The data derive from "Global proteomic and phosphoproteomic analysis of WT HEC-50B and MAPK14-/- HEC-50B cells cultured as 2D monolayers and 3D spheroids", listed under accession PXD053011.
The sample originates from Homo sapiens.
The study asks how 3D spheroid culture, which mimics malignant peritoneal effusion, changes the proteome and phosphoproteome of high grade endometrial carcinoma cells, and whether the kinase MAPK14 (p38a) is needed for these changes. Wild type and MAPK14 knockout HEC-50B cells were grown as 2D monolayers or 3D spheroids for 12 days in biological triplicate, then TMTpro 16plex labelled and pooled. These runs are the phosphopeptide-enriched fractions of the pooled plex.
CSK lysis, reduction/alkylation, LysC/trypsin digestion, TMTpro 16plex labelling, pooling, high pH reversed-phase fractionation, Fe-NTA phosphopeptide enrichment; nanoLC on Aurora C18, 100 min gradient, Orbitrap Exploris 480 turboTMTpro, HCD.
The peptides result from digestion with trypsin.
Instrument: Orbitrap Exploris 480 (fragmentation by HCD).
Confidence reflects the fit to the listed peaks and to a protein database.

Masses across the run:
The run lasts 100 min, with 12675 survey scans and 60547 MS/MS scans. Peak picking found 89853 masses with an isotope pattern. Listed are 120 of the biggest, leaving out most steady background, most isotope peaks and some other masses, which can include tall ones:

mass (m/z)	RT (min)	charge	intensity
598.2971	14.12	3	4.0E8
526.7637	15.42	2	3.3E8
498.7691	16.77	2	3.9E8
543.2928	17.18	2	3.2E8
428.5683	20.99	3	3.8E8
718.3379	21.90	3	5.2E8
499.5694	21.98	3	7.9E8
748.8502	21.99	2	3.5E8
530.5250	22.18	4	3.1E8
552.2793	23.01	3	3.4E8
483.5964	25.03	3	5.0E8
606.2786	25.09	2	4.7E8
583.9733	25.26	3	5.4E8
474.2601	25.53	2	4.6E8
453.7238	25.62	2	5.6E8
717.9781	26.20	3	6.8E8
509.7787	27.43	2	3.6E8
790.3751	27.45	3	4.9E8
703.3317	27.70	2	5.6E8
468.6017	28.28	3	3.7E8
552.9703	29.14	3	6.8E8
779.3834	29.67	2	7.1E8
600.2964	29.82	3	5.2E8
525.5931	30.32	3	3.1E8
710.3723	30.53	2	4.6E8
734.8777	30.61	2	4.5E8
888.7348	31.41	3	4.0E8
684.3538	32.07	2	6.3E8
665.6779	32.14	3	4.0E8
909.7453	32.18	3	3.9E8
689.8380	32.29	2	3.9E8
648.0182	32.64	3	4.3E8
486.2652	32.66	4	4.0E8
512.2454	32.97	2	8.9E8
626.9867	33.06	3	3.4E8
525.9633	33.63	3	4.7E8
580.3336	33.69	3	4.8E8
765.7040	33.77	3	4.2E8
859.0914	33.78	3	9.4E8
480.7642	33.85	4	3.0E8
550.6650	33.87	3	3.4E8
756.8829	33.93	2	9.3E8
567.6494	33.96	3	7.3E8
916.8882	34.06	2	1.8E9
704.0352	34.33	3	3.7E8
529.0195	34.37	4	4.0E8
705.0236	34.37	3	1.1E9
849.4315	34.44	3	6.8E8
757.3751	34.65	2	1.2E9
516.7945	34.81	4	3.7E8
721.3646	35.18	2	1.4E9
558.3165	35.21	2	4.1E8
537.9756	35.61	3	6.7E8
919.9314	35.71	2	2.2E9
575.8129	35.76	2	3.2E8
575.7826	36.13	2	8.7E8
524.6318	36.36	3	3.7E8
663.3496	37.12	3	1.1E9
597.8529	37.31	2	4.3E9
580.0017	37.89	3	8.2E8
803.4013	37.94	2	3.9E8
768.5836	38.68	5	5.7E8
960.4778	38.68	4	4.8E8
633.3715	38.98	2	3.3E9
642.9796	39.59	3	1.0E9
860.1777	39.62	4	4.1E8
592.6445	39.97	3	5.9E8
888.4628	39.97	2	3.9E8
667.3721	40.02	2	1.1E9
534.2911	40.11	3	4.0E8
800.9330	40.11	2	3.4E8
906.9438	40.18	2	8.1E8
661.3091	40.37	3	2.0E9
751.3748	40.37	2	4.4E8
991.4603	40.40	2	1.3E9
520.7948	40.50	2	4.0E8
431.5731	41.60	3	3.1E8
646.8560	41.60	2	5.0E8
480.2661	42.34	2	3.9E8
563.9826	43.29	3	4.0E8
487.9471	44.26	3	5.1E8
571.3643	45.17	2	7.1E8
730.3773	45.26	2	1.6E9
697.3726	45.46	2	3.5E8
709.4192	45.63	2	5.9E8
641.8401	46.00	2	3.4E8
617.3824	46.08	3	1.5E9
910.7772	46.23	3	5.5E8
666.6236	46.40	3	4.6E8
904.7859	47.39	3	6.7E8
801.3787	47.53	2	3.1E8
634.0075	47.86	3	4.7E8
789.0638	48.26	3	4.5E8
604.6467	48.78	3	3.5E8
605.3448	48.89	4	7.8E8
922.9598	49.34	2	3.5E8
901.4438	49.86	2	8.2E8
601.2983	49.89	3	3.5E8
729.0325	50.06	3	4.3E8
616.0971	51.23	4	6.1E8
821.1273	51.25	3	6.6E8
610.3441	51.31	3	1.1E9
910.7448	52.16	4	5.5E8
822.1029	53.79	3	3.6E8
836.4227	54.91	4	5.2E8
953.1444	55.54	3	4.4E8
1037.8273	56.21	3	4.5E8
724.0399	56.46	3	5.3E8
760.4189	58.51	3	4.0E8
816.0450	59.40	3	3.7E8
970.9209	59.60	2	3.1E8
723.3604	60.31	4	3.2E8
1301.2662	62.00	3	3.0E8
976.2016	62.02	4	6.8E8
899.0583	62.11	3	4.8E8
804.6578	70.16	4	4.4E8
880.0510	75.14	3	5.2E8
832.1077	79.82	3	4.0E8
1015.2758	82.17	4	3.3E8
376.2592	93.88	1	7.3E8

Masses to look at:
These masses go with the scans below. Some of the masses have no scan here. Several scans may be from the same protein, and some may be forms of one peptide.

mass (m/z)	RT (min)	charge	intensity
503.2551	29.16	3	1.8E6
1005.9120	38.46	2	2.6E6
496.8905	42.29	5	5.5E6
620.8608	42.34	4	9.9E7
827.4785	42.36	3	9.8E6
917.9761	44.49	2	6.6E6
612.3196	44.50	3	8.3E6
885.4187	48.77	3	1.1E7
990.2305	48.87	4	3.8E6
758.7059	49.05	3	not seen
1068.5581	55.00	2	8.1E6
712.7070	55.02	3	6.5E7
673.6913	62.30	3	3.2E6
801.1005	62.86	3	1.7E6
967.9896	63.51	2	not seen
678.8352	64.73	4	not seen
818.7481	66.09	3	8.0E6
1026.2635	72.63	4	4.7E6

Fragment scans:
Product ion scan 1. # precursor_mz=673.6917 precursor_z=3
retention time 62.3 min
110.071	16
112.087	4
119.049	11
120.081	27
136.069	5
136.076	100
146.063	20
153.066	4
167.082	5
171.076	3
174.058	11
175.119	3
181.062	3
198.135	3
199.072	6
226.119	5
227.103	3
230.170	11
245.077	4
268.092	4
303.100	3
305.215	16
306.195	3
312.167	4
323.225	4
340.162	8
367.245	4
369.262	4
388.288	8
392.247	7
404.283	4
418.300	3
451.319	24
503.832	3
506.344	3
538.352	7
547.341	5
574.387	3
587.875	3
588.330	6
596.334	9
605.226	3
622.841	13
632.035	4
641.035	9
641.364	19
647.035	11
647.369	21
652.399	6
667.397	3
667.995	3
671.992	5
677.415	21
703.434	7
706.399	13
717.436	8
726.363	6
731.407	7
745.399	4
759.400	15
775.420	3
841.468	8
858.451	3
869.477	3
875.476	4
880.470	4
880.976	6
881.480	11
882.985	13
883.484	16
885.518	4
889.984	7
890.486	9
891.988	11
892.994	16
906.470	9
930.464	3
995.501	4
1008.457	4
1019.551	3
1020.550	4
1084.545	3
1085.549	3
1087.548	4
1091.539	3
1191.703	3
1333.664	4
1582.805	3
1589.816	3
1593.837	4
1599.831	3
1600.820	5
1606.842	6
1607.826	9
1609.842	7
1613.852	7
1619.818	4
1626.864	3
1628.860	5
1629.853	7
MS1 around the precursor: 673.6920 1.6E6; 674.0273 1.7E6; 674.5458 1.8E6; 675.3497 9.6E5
Best match: [TMTpro]-SFGYFIRS[Phospho]PEK[TMTpro]
Estimated confidence: 0.99
Protein: Centrosomal protein of 192 kDa (CEP192, Q8TEP8)
Fragment assignments:
  136.076 immonium Y
  120.081 immonium F
  451.319 y(1)
  677.415 y(3)
  641.364 prec-H3PO4+++ M+1
  305.215 intact tag
  759.400 b(4)
  622.841 b(8)-H3PO4++
  906.470 b(5)
  596.334 b(3)
  641.035 prec-H3PO4+++
  731.407 a(4)
  392.247 b(1)
  588.330 b(7)++
  1020.550 b(6) M+1
  112.087 immonium R-NH3
  1019.551 b(6)

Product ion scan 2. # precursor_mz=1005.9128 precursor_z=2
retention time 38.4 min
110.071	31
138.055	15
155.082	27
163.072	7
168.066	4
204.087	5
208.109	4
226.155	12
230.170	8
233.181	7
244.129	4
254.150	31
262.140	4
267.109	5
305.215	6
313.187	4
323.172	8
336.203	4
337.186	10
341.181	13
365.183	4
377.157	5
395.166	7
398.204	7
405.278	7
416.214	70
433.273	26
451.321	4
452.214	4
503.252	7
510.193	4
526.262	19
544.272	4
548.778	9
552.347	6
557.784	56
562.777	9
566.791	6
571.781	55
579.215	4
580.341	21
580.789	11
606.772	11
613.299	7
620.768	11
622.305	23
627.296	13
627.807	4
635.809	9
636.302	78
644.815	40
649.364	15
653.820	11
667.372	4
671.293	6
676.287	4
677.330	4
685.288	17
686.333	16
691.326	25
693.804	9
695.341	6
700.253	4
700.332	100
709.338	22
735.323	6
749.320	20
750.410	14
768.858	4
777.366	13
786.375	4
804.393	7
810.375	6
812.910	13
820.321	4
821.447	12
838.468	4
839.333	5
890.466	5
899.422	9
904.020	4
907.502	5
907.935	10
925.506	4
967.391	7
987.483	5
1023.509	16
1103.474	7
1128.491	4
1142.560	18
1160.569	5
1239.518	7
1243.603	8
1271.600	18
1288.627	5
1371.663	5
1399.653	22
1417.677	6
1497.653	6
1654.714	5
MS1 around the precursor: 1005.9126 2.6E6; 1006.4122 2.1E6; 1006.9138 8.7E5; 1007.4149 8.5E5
Best match: [TMTpro]-QFST[Phospho]AS[Phospho]DHEQPGVSG
Estimated confidence: 0.80
Other possibilities: [TMTpro]-QFS[Phospho]TAS[Phospho]DHEQPGVSG 0.20
Protein: TBC1 domain family member 9B (TBC1D9B, Q66K14)
Fragment assignments under the best match:
  416.214 y(5)
  254.150 internal PGV
  110.071 immonium H
  433.273 b(1)
  580.341 b(2)
  749.320 b(10)-H3PO4++
  526.262 y(6)-H2O
  685.288 b(9)-H3PO4++
  649.364 b(3)-H2O
  750.410 b(4)-H3PO4
  341.181 internal PGVS
  821.447 b(5)-H3PO4
  620.768 b(8)-H3PO4++
  1103.474 b(7)-H3PO4
  395.166 internal HEQ
  398.204 y(5)-H2O
  163.072 y(2)
  405.278 a(1)
  552.347 a(2)
  810.375 y(8)
  305.215 intact tag
  377.157 internal HEQ-H2O
  244.129 y(3)-H2O
  544.272 y(6)
  510.193 internal DHEQ
  667.372 b(3)
  262.140 y(3)

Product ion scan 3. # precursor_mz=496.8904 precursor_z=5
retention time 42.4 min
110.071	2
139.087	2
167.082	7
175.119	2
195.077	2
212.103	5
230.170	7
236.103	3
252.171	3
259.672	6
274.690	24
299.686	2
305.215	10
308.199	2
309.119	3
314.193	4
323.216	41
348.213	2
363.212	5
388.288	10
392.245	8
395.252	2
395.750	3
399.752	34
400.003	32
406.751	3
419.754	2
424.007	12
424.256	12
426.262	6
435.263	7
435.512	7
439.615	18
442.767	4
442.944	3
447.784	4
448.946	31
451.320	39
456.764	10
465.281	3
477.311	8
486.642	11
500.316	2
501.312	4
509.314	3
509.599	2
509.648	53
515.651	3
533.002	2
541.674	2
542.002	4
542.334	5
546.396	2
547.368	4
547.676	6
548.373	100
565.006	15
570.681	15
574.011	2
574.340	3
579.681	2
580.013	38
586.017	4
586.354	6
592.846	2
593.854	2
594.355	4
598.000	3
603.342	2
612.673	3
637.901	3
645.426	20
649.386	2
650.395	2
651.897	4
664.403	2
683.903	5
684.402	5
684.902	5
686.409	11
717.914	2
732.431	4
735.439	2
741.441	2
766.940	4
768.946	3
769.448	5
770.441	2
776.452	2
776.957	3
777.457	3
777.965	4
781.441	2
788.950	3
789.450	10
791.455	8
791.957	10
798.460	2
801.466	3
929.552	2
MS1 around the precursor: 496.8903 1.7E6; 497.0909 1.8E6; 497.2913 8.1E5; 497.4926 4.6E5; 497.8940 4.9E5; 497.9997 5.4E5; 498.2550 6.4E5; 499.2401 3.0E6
Best match: [TMTpro]-GRPPAEK[TMTpro]LS[Phospho]PNPPK[TMTpro]
Estimated confidence: 0.99
Protein: SWI/SNF-related matrix-associated actin-dependent regulator of chromatin subfamily A member 2 (SMARCA2, P51531)
Fragment assignments:
  548.373 y(2)
  323.216 y(3)++
  451.320 y(1)
  448.946 b(7)+++
  274.690 y(2)++
  645.426 y(3)
  486.642 b(8)+++
  456.764 b(6)++
  305.215 intact tag
  392.245 b(5)++
  259.672 b(2)++
  501.312 b(2)-NH3
  612.673 b(11)+++
  299.686 b(3)-NH3++
  348.213 b(4)-NH3++
  308.199 b(3)++
  664.403 b(7)-NH3++

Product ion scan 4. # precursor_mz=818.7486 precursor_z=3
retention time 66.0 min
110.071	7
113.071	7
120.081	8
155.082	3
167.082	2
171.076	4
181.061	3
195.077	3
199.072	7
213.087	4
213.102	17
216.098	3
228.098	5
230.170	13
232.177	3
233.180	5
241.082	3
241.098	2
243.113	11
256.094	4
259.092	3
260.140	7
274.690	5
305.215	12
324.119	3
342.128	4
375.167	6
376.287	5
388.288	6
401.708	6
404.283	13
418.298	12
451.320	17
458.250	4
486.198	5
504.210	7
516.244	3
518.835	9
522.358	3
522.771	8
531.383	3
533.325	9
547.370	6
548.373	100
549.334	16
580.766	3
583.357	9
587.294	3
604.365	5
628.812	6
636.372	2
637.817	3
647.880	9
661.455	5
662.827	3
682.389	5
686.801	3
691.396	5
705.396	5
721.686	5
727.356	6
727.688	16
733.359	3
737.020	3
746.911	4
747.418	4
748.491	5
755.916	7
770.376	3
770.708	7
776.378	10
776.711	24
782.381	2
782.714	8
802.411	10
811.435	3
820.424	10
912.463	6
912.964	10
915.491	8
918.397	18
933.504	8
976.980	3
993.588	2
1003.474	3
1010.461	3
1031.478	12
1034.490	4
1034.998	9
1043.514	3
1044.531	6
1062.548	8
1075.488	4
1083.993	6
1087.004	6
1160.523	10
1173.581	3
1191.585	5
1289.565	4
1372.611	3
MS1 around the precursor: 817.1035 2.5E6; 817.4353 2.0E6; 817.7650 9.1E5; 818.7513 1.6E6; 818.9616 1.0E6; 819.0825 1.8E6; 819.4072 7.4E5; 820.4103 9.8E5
Best match: [TMTpro]-LMSS[Phospho]DLEETAGSTSIPK[TMTpro]
Estimated confidence: 0.95
Protein: Nucleolar protein 56 (NOP56, O00567)
Fragment assignments:
  548.373 y(2)
  918.397 b(5)
  451.320 y(1)
  549.334 b(2)
  305.215 intact tag
  1031.478 b(6)
  418.298 b(1)
  1160.523 b(7)
  820.424 b(5)-H3PO4
  933.504 b(6)-H3PO4
  1062.548 b(7)-H3PO4
  748.491 y(4)
  1191.585 b(8)-H3PO4
  274.690 y(2)++
  705.396 b(4)-H3PO4
  661.455 y(3)
  1289.565 b(8)
  216.098 internal AGS
  1010.461 y(16)-NH3++
  1372.611 b(9)-H2O
  636.372 b(3)
  993.588 y(7)

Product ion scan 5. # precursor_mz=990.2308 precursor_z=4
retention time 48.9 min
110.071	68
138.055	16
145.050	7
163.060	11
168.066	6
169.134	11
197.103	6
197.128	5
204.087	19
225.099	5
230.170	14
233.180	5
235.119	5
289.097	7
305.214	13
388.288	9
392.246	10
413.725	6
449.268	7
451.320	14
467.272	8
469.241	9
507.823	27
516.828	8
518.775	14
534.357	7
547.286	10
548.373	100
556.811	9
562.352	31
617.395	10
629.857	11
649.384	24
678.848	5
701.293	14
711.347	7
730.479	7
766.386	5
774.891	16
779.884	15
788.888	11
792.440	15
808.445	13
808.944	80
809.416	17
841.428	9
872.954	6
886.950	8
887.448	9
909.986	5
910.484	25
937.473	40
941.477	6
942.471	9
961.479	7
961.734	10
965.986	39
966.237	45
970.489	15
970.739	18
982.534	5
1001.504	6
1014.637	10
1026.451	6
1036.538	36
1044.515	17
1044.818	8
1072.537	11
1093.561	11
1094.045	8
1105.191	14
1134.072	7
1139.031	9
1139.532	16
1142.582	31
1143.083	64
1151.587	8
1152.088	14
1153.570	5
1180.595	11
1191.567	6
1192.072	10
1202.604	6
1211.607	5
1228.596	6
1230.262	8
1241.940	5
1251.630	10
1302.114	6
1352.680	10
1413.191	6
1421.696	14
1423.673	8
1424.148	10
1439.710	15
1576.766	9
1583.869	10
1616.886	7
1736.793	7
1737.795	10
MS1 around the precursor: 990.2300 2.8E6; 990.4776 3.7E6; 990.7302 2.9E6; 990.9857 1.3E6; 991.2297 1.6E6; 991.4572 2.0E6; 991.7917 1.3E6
Best match: [TMTpro]-SGLSC[Carbamidomethyl]QVGSATSHPVSC[Carbamidomethyl]QEPIDEDQRIS[Phospho]PK[TMTpro]
Estimated confidence: 0.99
Protein: Centrosomal protein of 192 kDa (CEP192, Q8TEP8)
Fragment assignments:
  548.373 y(2)
  110.071 immonium H
  1143.083 y(17)-H3PO4++ M+1
  937.473 b(6)
  1036.538 b(7)
  1142.582 y(17)-H3PO4++
  562.352 b(3)
  507.823 y(6)-H3PO4++
  649.384 b(4)
  809.416 b(5)
  1044.515 y(15)-H3PO4++
  1139.532 b(19)++ M+1
  779.884 b(13)-H2O++
  792.440 y(11)-H3PO4++
  1439.710 b(12)
  451.320 y(1)
  701.293 internal PVSC[Carbamidomethyl]QE
  1421.696 b(12)-H2O
  305.214 intact tag
  629.857 y(8)-H3PO4++
  1180.595 b(9)
  169.134 internal PV-CO
  1093.561 b(8)
  788.888 b(13)++
  1352.680 b(11)
  1583.869 y(11)-H3PO4
  1192.072 y(17)++ M+1
  392.246 b(1)
  1251.630 b(10)
  617.395 y(3)-H3PO4
  1014.637 y(6)-H3PO4
  887.448 b(15)++ M+1
  1139.031 b(19)++
  1576.766 b(13)
  556.811 y(6)++
  841.428 y(11)++
  886.950 b(15)++
  449.268 b(2)
  289.097 internal C[Carbamidomethyl]Q
  534.357 a(3)
  730.479 y(4)-H3PO4
  197.103 internal SH-CO
  1191.567 y(17)++
  678.848 y(8)++
  225.099 internal SH
  235.119 internal HP
  197.128 internal PV

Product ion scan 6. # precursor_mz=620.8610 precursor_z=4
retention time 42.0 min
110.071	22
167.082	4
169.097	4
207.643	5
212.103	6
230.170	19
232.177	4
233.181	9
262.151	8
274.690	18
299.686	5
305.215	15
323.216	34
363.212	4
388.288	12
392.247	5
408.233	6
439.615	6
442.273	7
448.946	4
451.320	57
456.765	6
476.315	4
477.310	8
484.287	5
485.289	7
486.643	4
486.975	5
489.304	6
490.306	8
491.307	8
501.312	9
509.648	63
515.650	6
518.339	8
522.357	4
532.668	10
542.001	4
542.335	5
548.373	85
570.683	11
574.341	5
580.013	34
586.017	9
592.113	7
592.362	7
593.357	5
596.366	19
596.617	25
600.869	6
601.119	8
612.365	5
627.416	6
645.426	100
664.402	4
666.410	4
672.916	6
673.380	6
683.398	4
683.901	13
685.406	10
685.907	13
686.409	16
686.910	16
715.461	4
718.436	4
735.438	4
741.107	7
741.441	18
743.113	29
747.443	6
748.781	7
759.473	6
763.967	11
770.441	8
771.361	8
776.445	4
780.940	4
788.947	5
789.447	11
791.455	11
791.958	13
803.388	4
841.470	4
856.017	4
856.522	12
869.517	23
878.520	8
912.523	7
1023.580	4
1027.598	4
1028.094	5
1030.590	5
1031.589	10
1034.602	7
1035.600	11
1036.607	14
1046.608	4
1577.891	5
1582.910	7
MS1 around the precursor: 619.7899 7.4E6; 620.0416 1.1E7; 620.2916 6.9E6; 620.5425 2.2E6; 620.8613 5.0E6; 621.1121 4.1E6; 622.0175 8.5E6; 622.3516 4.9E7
Same neutral mass as scan 3, at another charge and at about the same time. The peaks in common include scan 3's b(6)++, b(7)+++, b(8)+++, y(1), y(2), y(2)++, y(3) and y(3)++.
Best match: [TMTpro]-GRPPAEK[TMTpro]LS[Phospho]PNPPK[TMTpro]
Estimated confidence: 0.99
Protein: SWI/SNF-related matrix-associated actin-dependent regulator of chromatin subfamily A member 2 (SMARCA2, P51531)
Fragment assignments:
  645.426 y(3)
  548.373 y(2)
  451.320 y(1)
  323.216 y(3)++
  596.617 prec-H3PO4++++ M+1
  869.517 b(11)-H3PO4++
  596.366 prec-H3PO4++++
  274.690 y(2)++
  305.215 intact tag
  856.522 y(5)
  763.967 b(9)-H3PO4++
  501.312 b(2)-NH3
  518.339 b(2)
  912.523 b(6)
  456.765 b(6)++
  672.916 b(7)++
  759.473 y(4)
  627.416 y(3)-H2O
  392.247 b(5)++
  486.975 b(8)+++ M+1
  299.686 b(3)-NH3++
  664.402 b(7)-NH3++
  448.946 b(7)+++
  486.643 b(8)+++
  776.445 y(8)-NH3++

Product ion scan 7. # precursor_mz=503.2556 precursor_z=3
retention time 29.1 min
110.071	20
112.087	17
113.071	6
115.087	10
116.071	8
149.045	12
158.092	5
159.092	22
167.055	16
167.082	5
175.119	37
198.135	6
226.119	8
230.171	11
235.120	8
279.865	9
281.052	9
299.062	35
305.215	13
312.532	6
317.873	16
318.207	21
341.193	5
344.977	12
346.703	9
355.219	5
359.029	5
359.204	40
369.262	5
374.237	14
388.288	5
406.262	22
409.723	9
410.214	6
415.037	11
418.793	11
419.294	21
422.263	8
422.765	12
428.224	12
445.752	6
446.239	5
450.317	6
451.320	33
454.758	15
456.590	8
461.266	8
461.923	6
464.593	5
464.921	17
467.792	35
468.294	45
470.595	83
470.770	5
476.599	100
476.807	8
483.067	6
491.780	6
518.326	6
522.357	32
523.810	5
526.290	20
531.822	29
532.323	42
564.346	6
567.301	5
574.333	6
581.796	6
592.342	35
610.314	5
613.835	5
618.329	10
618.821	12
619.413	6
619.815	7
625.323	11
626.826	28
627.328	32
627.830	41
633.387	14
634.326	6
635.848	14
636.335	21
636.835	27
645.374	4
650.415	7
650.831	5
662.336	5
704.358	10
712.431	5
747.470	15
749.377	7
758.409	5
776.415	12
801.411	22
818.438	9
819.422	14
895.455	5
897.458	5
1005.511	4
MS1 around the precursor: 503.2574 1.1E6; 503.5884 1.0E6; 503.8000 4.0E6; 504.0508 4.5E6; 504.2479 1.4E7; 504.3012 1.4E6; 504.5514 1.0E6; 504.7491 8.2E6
Best match: [TMTpro]-TWPHRS[Phospho]PSR
Estimated confidence: 0.98
Protein: Isoform 2 of Spermatogenesis-associated protein 20 (SPATA20, Q8TB22-2)
Fragment assignments:
  470.595 prec-H3PO4+++
  359.204 y(3)
  175.119 y(1)
  592.342 b(2)
  159.092 immonium W
  406.262 b(1)
  526.290 b(6)-H3PO4++
  110.071 immonium H
  112.087 immonium R-NH3
  305.215 intact tag
  428.224 y(4)-H3PO4
  618.329 b(8)-H3PO4++
  409.723 y(7)-H3PO4++
  818.438 y(7)-H3PO4
  564.346 a(2)
  491.780 b(5)++
  574.333 b(2)-H2O
  341.193 y(3)-H2O
  158.092 y(1)-NH3

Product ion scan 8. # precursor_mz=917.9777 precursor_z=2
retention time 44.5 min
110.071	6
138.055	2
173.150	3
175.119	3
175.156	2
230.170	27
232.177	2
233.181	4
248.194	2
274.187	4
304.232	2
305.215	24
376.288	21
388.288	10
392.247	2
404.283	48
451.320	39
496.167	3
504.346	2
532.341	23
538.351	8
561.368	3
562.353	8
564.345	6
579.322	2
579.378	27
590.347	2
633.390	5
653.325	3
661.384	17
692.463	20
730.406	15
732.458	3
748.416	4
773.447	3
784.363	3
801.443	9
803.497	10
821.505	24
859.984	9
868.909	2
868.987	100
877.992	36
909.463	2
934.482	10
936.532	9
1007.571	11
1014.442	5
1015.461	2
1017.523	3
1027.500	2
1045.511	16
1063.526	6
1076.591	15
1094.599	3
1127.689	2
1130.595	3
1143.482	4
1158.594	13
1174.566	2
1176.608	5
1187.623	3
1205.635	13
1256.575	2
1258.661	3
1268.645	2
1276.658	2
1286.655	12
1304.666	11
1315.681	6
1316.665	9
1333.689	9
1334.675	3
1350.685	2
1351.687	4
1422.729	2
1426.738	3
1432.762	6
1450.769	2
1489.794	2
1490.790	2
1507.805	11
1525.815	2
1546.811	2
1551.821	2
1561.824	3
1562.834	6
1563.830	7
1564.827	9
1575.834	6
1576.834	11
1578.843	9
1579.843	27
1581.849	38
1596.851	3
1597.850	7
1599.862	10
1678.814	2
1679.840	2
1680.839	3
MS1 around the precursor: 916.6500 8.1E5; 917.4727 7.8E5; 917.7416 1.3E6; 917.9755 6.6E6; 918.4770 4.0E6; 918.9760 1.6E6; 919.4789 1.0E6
Best match: [TMTpro]-VQES[Phospho]ADELQK[TMTpro]
Estimated confidence: 0.99
Protein: ADP-ribosylation factor 5 (ARF5, P84085)
Fragment assignments:
  868.987 prec-H3PO4++
  404.283 b(1)
  451.320 y(1)
  579.378 y(2)
  305.215 intact tag
  821.505 y(4)
  532.341 b(2)
  376.288 a(1)
  692.463 y(3)
  661.384 b(3)
  1045.511 b(7)-H3PO4
  730.406 b(4)-H3PO4
  1076.591 y(7)-H3PO4
  1158.594 b(8)-H3PO4
  1205.635 y(8)-H3PO4
  1286.655 b(9)-H3PO4
  1007.571 y(6)
  803.497 y(4)-H2O
  1333.689 y(9)-H3PO4
  801.443 b(5)-H3PO4
  936.532 y(5)
  562.353 y(2)-NH3
  1014.442 b(6)
  633.390 a(3)
  1143.482 b(7)
  561.368 y(2)-H2O
  504.346 a(2)
  909.463 prec-NH3++
  1256.575 b(8)
  1174.566 y(7)

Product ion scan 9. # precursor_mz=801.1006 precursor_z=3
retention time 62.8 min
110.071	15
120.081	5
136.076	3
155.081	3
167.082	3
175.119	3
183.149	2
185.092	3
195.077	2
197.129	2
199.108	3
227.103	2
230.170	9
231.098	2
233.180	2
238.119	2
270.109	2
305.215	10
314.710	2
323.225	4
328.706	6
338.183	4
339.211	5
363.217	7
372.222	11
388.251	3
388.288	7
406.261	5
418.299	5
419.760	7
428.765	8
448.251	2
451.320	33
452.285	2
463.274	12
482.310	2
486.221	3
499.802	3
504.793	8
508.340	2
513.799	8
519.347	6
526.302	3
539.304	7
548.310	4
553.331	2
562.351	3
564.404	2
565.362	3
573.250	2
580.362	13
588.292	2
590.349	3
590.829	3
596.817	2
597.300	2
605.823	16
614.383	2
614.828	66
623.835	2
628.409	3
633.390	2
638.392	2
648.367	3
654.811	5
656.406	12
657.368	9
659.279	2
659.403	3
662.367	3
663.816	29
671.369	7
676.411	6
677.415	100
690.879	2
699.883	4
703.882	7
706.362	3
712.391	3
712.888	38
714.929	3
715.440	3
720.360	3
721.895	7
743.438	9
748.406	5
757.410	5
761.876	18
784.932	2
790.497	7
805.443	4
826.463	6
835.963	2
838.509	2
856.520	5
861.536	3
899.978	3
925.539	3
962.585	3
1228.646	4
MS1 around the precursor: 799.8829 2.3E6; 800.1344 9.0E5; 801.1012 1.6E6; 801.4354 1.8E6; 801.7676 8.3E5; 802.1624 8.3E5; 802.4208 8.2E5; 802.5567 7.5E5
Best match: [TMTpro]-LTHSLS[Phospho]TSDITAIPEK[TMTpro]
Estimated confidence: 0.95
Protein: Protein Mdm4 (MDM4, O15151)
Fragment assignments:
  677.415 y(3)
  614.828 b(9)-H3PO4++
  451.320 y(1)
  663.816 b(9)++
  761.876 b(11)-H2O++
  110.071 immonium H
  580.362 y(2)
  656.406 b(3)
  463.274 b(6)-H3PO4++
  372.222 b(4)++
  305.215 intact tag
  743.438 b(4)
  513.799 b(7)-H3PO4++
  428.765 b(5)++
  790.497 y(4)
  671.369 b(10)-H3PO4++
  363.217 b(4)-H2O++
  721.895 b(11)-H3PO4++
  419.760 b(5)-H2O++
  519.347 b(2)
  328.706 b(3)++
  856.520 b(5)
  339.211 y(3)++
  654.811 b(9)-H2O++
  418.299 b(1)
  757.410 b(12)-H3PO4++
  1228.646 b(9)-H3PO4
  338.183 internal HSL
  962.585 y(6)
  659.403 y(3)-H2O
  562.351 y(2)-H2O
  628.409 a(3)
  925.539 b(6)-H3PO4
  861.536 y(5)
  720.360 b(10)++
  199.108 internal PE-CO
  715.440 a(4)
  638.392 b(3)-H2O
  838.509 b(5)-H2O
  227.103 internal PE
  597.300 b(8)-H2O++

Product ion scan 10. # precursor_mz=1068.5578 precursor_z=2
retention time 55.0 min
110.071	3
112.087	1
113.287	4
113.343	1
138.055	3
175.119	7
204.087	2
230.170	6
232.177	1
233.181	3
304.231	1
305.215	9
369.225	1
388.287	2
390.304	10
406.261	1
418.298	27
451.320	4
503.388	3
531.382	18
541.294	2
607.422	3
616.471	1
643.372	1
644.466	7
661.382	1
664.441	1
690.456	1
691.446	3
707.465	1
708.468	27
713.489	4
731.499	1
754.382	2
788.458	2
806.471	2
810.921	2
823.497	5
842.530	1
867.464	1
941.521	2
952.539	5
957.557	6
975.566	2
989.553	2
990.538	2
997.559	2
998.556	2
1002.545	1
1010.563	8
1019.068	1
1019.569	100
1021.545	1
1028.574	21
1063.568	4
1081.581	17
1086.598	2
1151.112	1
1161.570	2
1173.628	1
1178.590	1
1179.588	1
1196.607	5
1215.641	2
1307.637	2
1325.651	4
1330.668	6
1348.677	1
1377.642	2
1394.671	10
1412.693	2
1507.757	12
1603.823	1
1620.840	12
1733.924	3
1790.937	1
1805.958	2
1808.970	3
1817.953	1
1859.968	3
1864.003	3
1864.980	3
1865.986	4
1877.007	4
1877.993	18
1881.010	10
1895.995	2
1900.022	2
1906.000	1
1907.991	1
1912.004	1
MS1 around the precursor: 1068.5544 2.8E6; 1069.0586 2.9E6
Best match: [TMTpro]-LLLS[Phospho]EDEEDTK[TMTpro]R
Estimated confidence: 0.99
Protein: Eukaryotic translation initiation factor 3 subunit C-like protein (EIF3CL, B5ME19) (or a close relative)
Fragment assignments:
  1019.569 prec-H3PO4++
  708.468 y(3)
  418.298 b(1)
  531.382 b(2)
  1081.581 y(6)
  1620.840 y(11)-H3PO4
  1507.757 y(10)-H3PO4
  1394.671 y(9)-H3PO4
  390.304 a(1)
  305.215 intact tag
  644.466 b(3)
  175.119 y(1)
  957.557 b(6)-H3PO4
  1330.668 b(9)-H3PO4
  823.497 y(4)
  1196.607 y(7)
  952.539 y(5)
  713.489 b(4)-H3PO4
  1325.651 y(8)
  1063.568 y(6)-H2O
  607.422 y(2)
  691.446 y(3)-NH3
  503.388 a(2)
  810.921 y(11)-H3PO4++
  541.294 y(6)++
  1307.637 y(8)-H2O
  806.471 y(4)-NH3
  1086.598 b(7)-H3PO4
  1215.641 b(8)-H3PO4
  754.382 y(10)-H3PO4++
  690.456 y(3)-H2O
  842.530 b(5)-H3PO4
  112.087 immonium R-NH3
  1179.588 y(7)-NH3
  1178.590 y(7)-H2O
  616.471 a(3)

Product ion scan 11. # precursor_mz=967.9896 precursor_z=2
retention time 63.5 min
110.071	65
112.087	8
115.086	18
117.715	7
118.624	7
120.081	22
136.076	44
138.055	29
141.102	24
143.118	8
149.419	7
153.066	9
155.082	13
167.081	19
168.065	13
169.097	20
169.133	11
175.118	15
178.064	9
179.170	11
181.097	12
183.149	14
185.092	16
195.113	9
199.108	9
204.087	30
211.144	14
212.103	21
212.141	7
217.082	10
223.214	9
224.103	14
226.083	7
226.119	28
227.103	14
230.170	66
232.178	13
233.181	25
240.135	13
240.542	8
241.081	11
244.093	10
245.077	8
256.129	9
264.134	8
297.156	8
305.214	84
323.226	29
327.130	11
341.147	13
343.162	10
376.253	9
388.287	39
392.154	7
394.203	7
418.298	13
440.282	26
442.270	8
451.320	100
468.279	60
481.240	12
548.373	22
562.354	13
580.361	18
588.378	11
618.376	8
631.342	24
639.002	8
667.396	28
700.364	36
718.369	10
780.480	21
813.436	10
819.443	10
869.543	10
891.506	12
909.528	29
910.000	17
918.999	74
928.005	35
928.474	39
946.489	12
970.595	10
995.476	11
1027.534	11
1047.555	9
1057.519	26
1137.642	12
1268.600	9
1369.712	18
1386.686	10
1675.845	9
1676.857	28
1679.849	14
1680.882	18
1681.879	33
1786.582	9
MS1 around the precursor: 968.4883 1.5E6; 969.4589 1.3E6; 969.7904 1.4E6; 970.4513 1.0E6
Best match: [TMTpro]-YYS[Phospho]LDELSEK[TMTpro]
Estimated confidence: 0.99
Protein: Serine/threonine-protein phosphatase CPPED1 (CPPED1, Q9BRF8)
Fragment assignments:
  451.320 y(1)
  305.214 intact tag
  918.999 prec-H3PO4++
  468.279 b(1)
  136.076 immonium Y
  928.474 b(5)-H3PO4
  700.364 b(3)-H3PO4
  909.528 y(5)
  667.396 y(3)
  440.282 a(1)
  1057.519 b(6)-H3PO4
  631.342 b(2)
  780.480 y(4)
  1369.712 y(9)-H3PO4
  580.361 y(2)
  562.354 y(2)-H2O
  1137.642 y(7)
  891.506 y(5)-H2O
  1386.686 b(9)-H3PO4

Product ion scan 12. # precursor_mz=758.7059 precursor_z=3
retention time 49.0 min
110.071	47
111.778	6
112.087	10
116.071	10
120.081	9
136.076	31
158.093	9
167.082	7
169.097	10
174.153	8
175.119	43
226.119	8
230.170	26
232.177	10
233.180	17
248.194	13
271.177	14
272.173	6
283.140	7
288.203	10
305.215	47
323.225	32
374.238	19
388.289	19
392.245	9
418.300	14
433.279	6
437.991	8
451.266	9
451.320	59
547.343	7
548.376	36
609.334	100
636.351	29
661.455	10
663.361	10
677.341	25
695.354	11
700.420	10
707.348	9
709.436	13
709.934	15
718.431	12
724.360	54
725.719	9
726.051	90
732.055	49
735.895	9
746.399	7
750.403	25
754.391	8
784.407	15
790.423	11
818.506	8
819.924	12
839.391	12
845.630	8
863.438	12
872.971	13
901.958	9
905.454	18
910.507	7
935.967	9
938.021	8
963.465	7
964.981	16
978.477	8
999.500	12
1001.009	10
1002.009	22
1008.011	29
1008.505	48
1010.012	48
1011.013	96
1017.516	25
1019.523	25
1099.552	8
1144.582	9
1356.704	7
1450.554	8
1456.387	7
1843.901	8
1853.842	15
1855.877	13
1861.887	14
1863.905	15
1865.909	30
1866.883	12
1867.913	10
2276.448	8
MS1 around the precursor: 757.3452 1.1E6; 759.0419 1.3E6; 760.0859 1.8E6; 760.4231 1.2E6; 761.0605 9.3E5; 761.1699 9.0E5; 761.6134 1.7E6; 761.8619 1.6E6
Best match: [TMTpro]-STS[Phospho]DLDK[TMTpro]DDASYLR
Estimated confidence: 0.35
Other possibilities: [TMTpro]-S[Phospho]TSDLDK[TMTpro]DDASYLR 0.35; [TMTpro]-ST[Phospho]SDLDK[TMTpro]DDASYLR 0.15
Protein: Centrosomal protein of 192 kDa (CEP192, Q8TEP8)
Fragment assignments under the best match:
  609.334 y(5)
  726.051 prec-H3PO4+++
  724.360 y(6)
  305.215 intact tag
  175.119 y(1)
  136.076 immonium Y
  636.351 y(8)++
  677.341 b(4)-H3PO4
  750.403 y(10)++
  905.454 b(6)-H3PO4
  784.407 b(9)-H3PO4++
  271.177 y(2)-NH3
  863.438 b(11)-H3PO4++
  839.391 y(7)
  819.924 b(10)-H3PO4++
  790.423 b(5)-H3PO4
  663.361 internal DK[TMTpro]D
  288.203 y(2)
  112.087 immonium R-NH3
  451.266 y(3)
  158.093 y(1)-NH3
  392.245 b(1)

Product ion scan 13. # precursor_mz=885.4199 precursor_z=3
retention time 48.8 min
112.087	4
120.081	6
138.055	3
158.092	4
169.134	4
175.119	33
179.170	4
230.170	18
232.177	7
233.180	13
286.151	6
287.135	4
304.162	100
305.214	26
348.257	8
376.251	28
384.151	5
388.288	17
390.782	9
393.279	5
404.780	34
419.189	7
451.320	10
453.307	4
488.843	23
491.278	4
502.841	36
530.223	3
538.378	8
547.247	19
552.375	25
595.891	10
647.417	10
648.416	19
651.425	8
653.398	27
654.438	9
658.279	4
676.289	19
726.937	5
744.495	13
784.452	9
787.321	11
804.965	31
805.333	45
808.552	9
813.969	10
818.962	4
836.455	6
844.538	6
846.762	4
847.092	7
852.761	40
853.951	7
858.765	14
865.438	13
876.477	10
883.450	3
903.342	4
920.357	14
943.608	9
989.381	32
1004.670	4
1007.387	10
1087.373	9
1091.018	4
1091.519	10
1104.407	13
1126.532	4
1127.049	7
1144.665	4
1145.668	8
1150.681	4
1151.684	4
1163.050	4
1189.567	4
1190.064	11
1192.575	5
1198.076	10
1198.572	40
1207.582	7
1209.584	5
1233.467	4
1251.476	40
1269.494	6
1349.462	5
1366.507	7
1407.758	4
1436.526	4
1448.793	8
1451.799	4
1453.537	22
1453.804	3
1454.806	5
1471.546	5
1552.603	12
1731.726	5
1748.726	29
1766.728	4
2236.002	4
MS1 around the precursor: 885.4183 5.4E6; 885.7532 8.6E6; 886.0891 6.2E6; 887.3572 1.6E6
Best match: [TMTpro]-AK[TMTpro]PVVSDFDS[Phospho]DEEQDER
Estimated confidence: 0.99
Protein: SWI/SNF-related matrix-associated actin-dependent regulator of chromatin subfamily A member 2 (SMARCA2, P51531)
Fragment assignments:
  304.162 y(2)
  805.333 y(6)
  852.761 prec-H3PO4+++
  1251.476 y(10)-H3PO4
  502.841 b(4)++
  404.780 b(2)++
  175.119 y(1)
  989.381 y(8)-H3PO4
  1748.726 y(15)-H3PO4
  376.251 b(1)
  653.398 b(7)++
  305.214 intact tag
  552.375 b(5)++
  1453.537 y(12)-H3PO4
  547.247 y(4)
  676.289 y(5)
  920.357 y(7)
  1104.407 y(9)-H3PO4
  1552.603 y(13)-H3PO4
  787.321 y(6)-H2O
  876.477 b(11)-H3PO4++
  1091.519 y(16)-H3PO4++ M+1
  595.891 b(6)++
  808.552 b(2)
  784.452 b(9)++
  348.257 a(1)
  1366.507 y(11)-H3PO4
  419.189 y(3)
  286.151 y(2)-H2O
  120.081 immonium F
  726.937 b(8)++
  1349.462 y(10)
  1004.670 b(4)
  1091.018 y(16)-H3PO4++
  158.092 y(1)-NH3
  818.962 b(10)-H3PO4++
  287.135 y(2)-NH3
  112.087 immonium R-NH3
  658.279 y(5)-H2O
  453.307 b(3)++
  530.223 y(4)-NH3

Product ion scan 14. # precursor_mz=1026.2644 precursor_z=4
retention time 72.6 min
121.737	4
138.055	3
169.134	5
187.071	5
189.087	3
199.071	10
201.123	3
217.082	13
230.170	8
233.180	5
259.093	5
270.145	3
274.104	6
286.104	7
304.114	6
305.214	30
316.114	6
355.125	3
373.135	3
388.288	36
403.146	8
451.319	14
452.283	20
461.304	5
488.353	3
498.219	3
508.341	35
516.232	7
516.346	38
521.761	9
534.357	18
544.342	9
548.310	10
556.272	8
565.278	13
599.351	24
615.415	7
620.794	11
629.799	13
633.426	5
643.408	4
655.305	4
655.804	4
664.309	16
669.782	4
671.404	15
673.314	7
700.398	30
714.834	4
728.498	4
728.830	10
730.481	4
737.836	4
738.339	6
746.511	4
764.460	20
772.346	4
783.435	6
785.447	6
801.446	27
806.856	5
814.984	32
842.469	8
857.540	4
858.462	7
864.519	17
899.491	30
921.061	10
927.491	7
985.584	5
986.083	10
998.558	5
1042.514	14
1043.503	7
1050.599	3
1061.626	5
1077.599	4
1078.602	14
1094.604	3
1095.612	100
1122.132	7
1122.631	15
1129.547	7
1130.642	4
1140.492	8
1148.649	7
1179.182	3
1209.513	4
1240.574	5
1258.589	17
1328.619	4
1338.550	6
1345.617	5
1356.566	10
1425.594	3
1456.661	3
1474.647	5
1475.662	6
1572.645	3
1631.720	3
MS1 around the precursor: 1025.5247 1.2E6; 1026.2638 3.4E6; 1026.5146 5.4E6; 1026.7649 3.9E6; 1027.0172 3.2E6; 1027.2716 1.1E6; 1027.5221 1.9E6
Best match: [TMTpro]-FFTTGS[Phospho]DSESESSLSGEELVTK[TMTpro]PVGGNYGK[TMTpro]
Estimated confidence: 0.99
Protein: Eukaryotic translation initiation factor 3 subunit C-like protein (EIF3CL, B5ME19) (or a close relative)
Fragment assignments:
  1095.612 y(8)
  516.346 internal TK[TMTpro]-H2O
  508.341 y(2)
  814.984 y(10)++
  899.491 y(6)
  305.214 intact tag
  700.398 b(3)
  801.446 b(4)
  599.351 b(2)
  452.283 b(1)
  764.460 y(9)++
  534.357 internal TK[TMTpro]
  864.519 y(11)++
  1258.589 b(9)-H3PO4
  1122.631 y(16)++ M+1
  671.404 y(3)
  1042.514 b(7)-H3PO4
  451.319 y(1)
  217.082 internal SE
  1356.566 b(9)
  986.083 y(13)++ M+1
  921.061 y(12)++
  199.071 internal SE-H2O
  548.310 y(8)++
  842.469 y(5)
  1140.492 b(7)
  403.146 internal SGEE
  927.491 b(6)-H3PO4
  1122.132 y(16)++
  858.462 b(5)
  286.104 internal SES-H2O
  1129.547 b(8)-H3PO4
  615.415 internal VTK[TMTpro]-H2O
  304.114 internal SES
  785.447 y(4)
  274.104 internal SGE
  1338.550 b(9)-H2O
  316.114 internal GEE
  783.435 b(4)-H2O
  259.093 internal EE
  187.071 internal GE
  998.558 y(7)
  633.426 internal VTK[TMTpro]
  985.584 y(13)++
  1345.617 b(10)-H3PO4
  1209.513 b(8)-H2O
  746.511 internal LVTK[TMTpro]
  730.481 internal VTK[TMTpro]P
  1425.594 b(10)-H2O
  189.087 internal SE-CO
  201.123 internal SL
  1572.645 b(11)

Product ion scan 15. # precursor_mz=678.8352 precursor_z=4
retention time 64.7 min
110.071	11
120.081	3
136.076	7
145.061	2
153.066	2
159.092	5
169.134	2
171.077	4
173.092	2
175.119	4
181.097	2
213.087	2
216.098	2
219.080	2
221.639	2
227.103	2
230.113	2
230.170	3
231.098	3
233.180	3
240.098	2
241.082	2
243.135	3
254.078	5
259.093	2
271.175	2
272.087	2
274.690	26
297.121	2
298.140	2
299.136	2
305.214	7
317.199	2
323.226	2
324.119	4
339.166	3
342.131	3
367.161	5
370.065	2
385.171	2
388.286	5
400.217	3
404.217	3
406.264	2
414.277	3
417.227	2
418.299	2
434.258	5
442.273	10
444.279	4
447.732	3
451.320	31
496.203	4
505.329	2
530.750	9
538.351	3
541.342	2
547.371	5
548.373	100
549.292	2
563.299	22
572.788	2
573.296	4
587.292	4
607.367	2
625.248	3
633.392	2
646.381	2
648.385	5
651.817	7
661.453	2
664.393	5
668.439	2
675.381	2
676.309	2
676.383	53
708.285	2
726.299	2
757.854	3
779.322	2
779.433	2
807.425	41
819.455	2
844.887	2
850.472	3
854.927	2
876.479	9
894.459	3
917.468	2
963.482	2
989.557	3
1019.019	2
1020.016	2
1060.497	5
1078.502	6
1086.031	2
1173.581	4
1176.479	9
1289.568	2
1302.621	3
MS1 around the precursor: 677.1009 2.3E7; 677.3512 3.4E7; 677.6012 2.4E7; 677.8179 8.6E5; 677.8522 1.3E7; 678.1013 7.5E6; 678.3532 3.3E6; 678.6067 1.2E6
Against scan 4, the neutral mass is about 258.09 Da heavier. Recurring here: that scan's y(1), y(2), y(2)++ and y(3). Moved by the same mass: scan 4's b(1) to 676.383 (b(3) here), b(2) to 807.425 (b(4) here), b(3) to 894.459 (b(5) here), b(5) to 1176.479 (b(7) here), b(6) to 1289.568 (b(8) here).
Best match: [TMTpro]-EELMSS[Phospho]DLEETAGSTSIPK[TMTpro]
Estimated confidence: 0.90
Protein: Nucleolar protein 56 (NOP56, O00567)
Fragment assignments:
  548.373 y(2)
  676.383 b(3)
  807.425 b(4)
  451.320 y(1)
  274.690 y(2)++
  563.299 b(2)
  1176.479 b(7)
  305.214 intact tag
  1078.502 b(7)-H3PO4
  648.385 a(3)
  434.258 b(1)
  894.459 b(5)
  243.135 internal EL
  231.098 internal ET
  963.482 b(6)-H3PO4
  779.433 a(4)
  213.087 internal ET-H2O
  173.092 internal TA
  216.098 internal AGS
  145.061 internal GS
  230.113 internal TAG
  219.080 internal MS
  259.093 internal EE
  241.082 internal EE-H2O
  1289.568 b(8)
  661.453 y(3)
  370.065 internal SS[Phospho]D
  406.264 a(1)

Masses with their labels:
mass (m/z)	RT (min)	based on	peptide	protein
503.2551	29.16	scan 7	[TMTpro]-TWPHRS[Phospho]PSR	SPATA20
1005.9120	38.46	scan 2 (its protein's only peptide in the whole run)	[TMTpro]-QFST[Phospho]AS[Phospho]DHEQPGVSG (site uncertain)	TBC1D9B (rests on one peptide)
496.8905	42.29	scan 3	[TMTpro]-GRPPAEK[TMTpro]LS[Phospho]PNPPK[TMTpro]	SMARCA2
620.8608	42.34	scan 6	[TMTpro]-GRPPAEK[TMTpro]LS[Phospho]PNPPK[TMTpro]	SMARCA2
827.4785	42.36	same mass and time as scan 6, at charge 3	[TMTpro]-GRPPAEK[TMTpro]LS[Phospho]PNPPK[TMTpro]	SMARCA2
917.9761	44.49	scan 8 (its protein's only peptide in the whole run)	[TMTpro]-VQES[Phospho]ADELQK[TMTpro]	ARF5 (rests on one peptide)
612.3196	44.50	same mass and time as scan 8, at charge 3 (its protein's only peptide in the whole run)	[TMTpro]-VQES[Phospho]ADELQK[TMTpro]	ARF5 (rests on one peptide)
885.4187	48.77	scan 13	[TMTpro]-AK[TMTpro]PVVSDFDS[Phospho]DEEQDER	SMARCA2
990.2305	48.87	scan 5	[TMTpro]-SGLSC[Carbamidomethyl]QVGSATSHPVSC[Carbamidomethyl]QEPIDEDQRIS[Phospho]PK[TMTpro]	CEP192
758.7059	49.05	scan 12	[TMTpro]-STS[Phospho]DLDK[TMTpro]DDASYLR (site uncertain)	CEP192
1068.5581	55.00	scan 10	[TMTpro]-LLLS[Phospho]EDEEDTK[TMTpro]R	EIF3CL (or a close relative)
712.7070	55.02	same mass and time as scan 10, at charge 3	[TMTpro]-LLLS[Phospho]EDEEDTK[TMTpro]R	EIF3CL (or a close relative)
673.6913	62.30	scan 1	[TMTpro]-SFGYFIRS[Phospho]PEK[TMTpro]	CEP192
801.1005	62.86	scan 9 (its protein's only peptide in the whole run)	[TMTpro]-LTHSLS[Phospho]TSDITAIPEK[TMTpro]	MDM4 (rests on one peptide)
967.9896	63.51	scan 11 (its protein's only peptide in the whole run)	[TMTpro]-YYS[Phospho]LDELSEK[TMTpro]	CPPED1 (rests on one peptide)
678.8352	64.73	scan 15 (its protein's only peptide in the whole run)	[TMTpro]-EELMSS[Phospho]DLEETAGSTSIPK[TMTpro]	NOP56 (rests on one peptide)
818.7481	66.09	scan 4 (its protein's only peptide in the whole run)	[TMTpro]-LMSS[Phospho]DLEETAGSTSIPK[TMTpro]	NOP56 (rests on one peptide)
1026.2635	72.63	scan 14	[TMTpro]-FFTTGS[Phospho]DSESESSLSGEELVTK[TMTpro]PVGGNYGK[TMTpro]	EIF3CL (or a close relative)

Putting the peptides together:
- Scans 1, 5 and 12: 3 peptides of Centrosomal protein of 192 kDa (CEP192, Q8TEP8). These scans cover residues 565-578, 605-615 and 1173-1202 of its 2537 residues.
- Scans 3, 6 and 13: 2 peptides of SWI/SNF-related matrix-associated actin-dependent regulator of chromatin subfamily A member 2 (SMARCA2, P51531). These scans cover residues 1369-1382 and 1563-1579 of its 1590 residues.
- Scans 4 and 15: 2 peptides of Nucleolar protein 56 (NOP56, O00567). These scans cover residues 515-533 of its 594 residues.
- Scans 10 and 14: 2 peptides of Eukaryotic translation initiation factor 3 subunit C-like protein (EIF3CL, B5ME19). These scans cover residues 4-33 and 36-47 of its 914 residues. Each could also come from a close relative.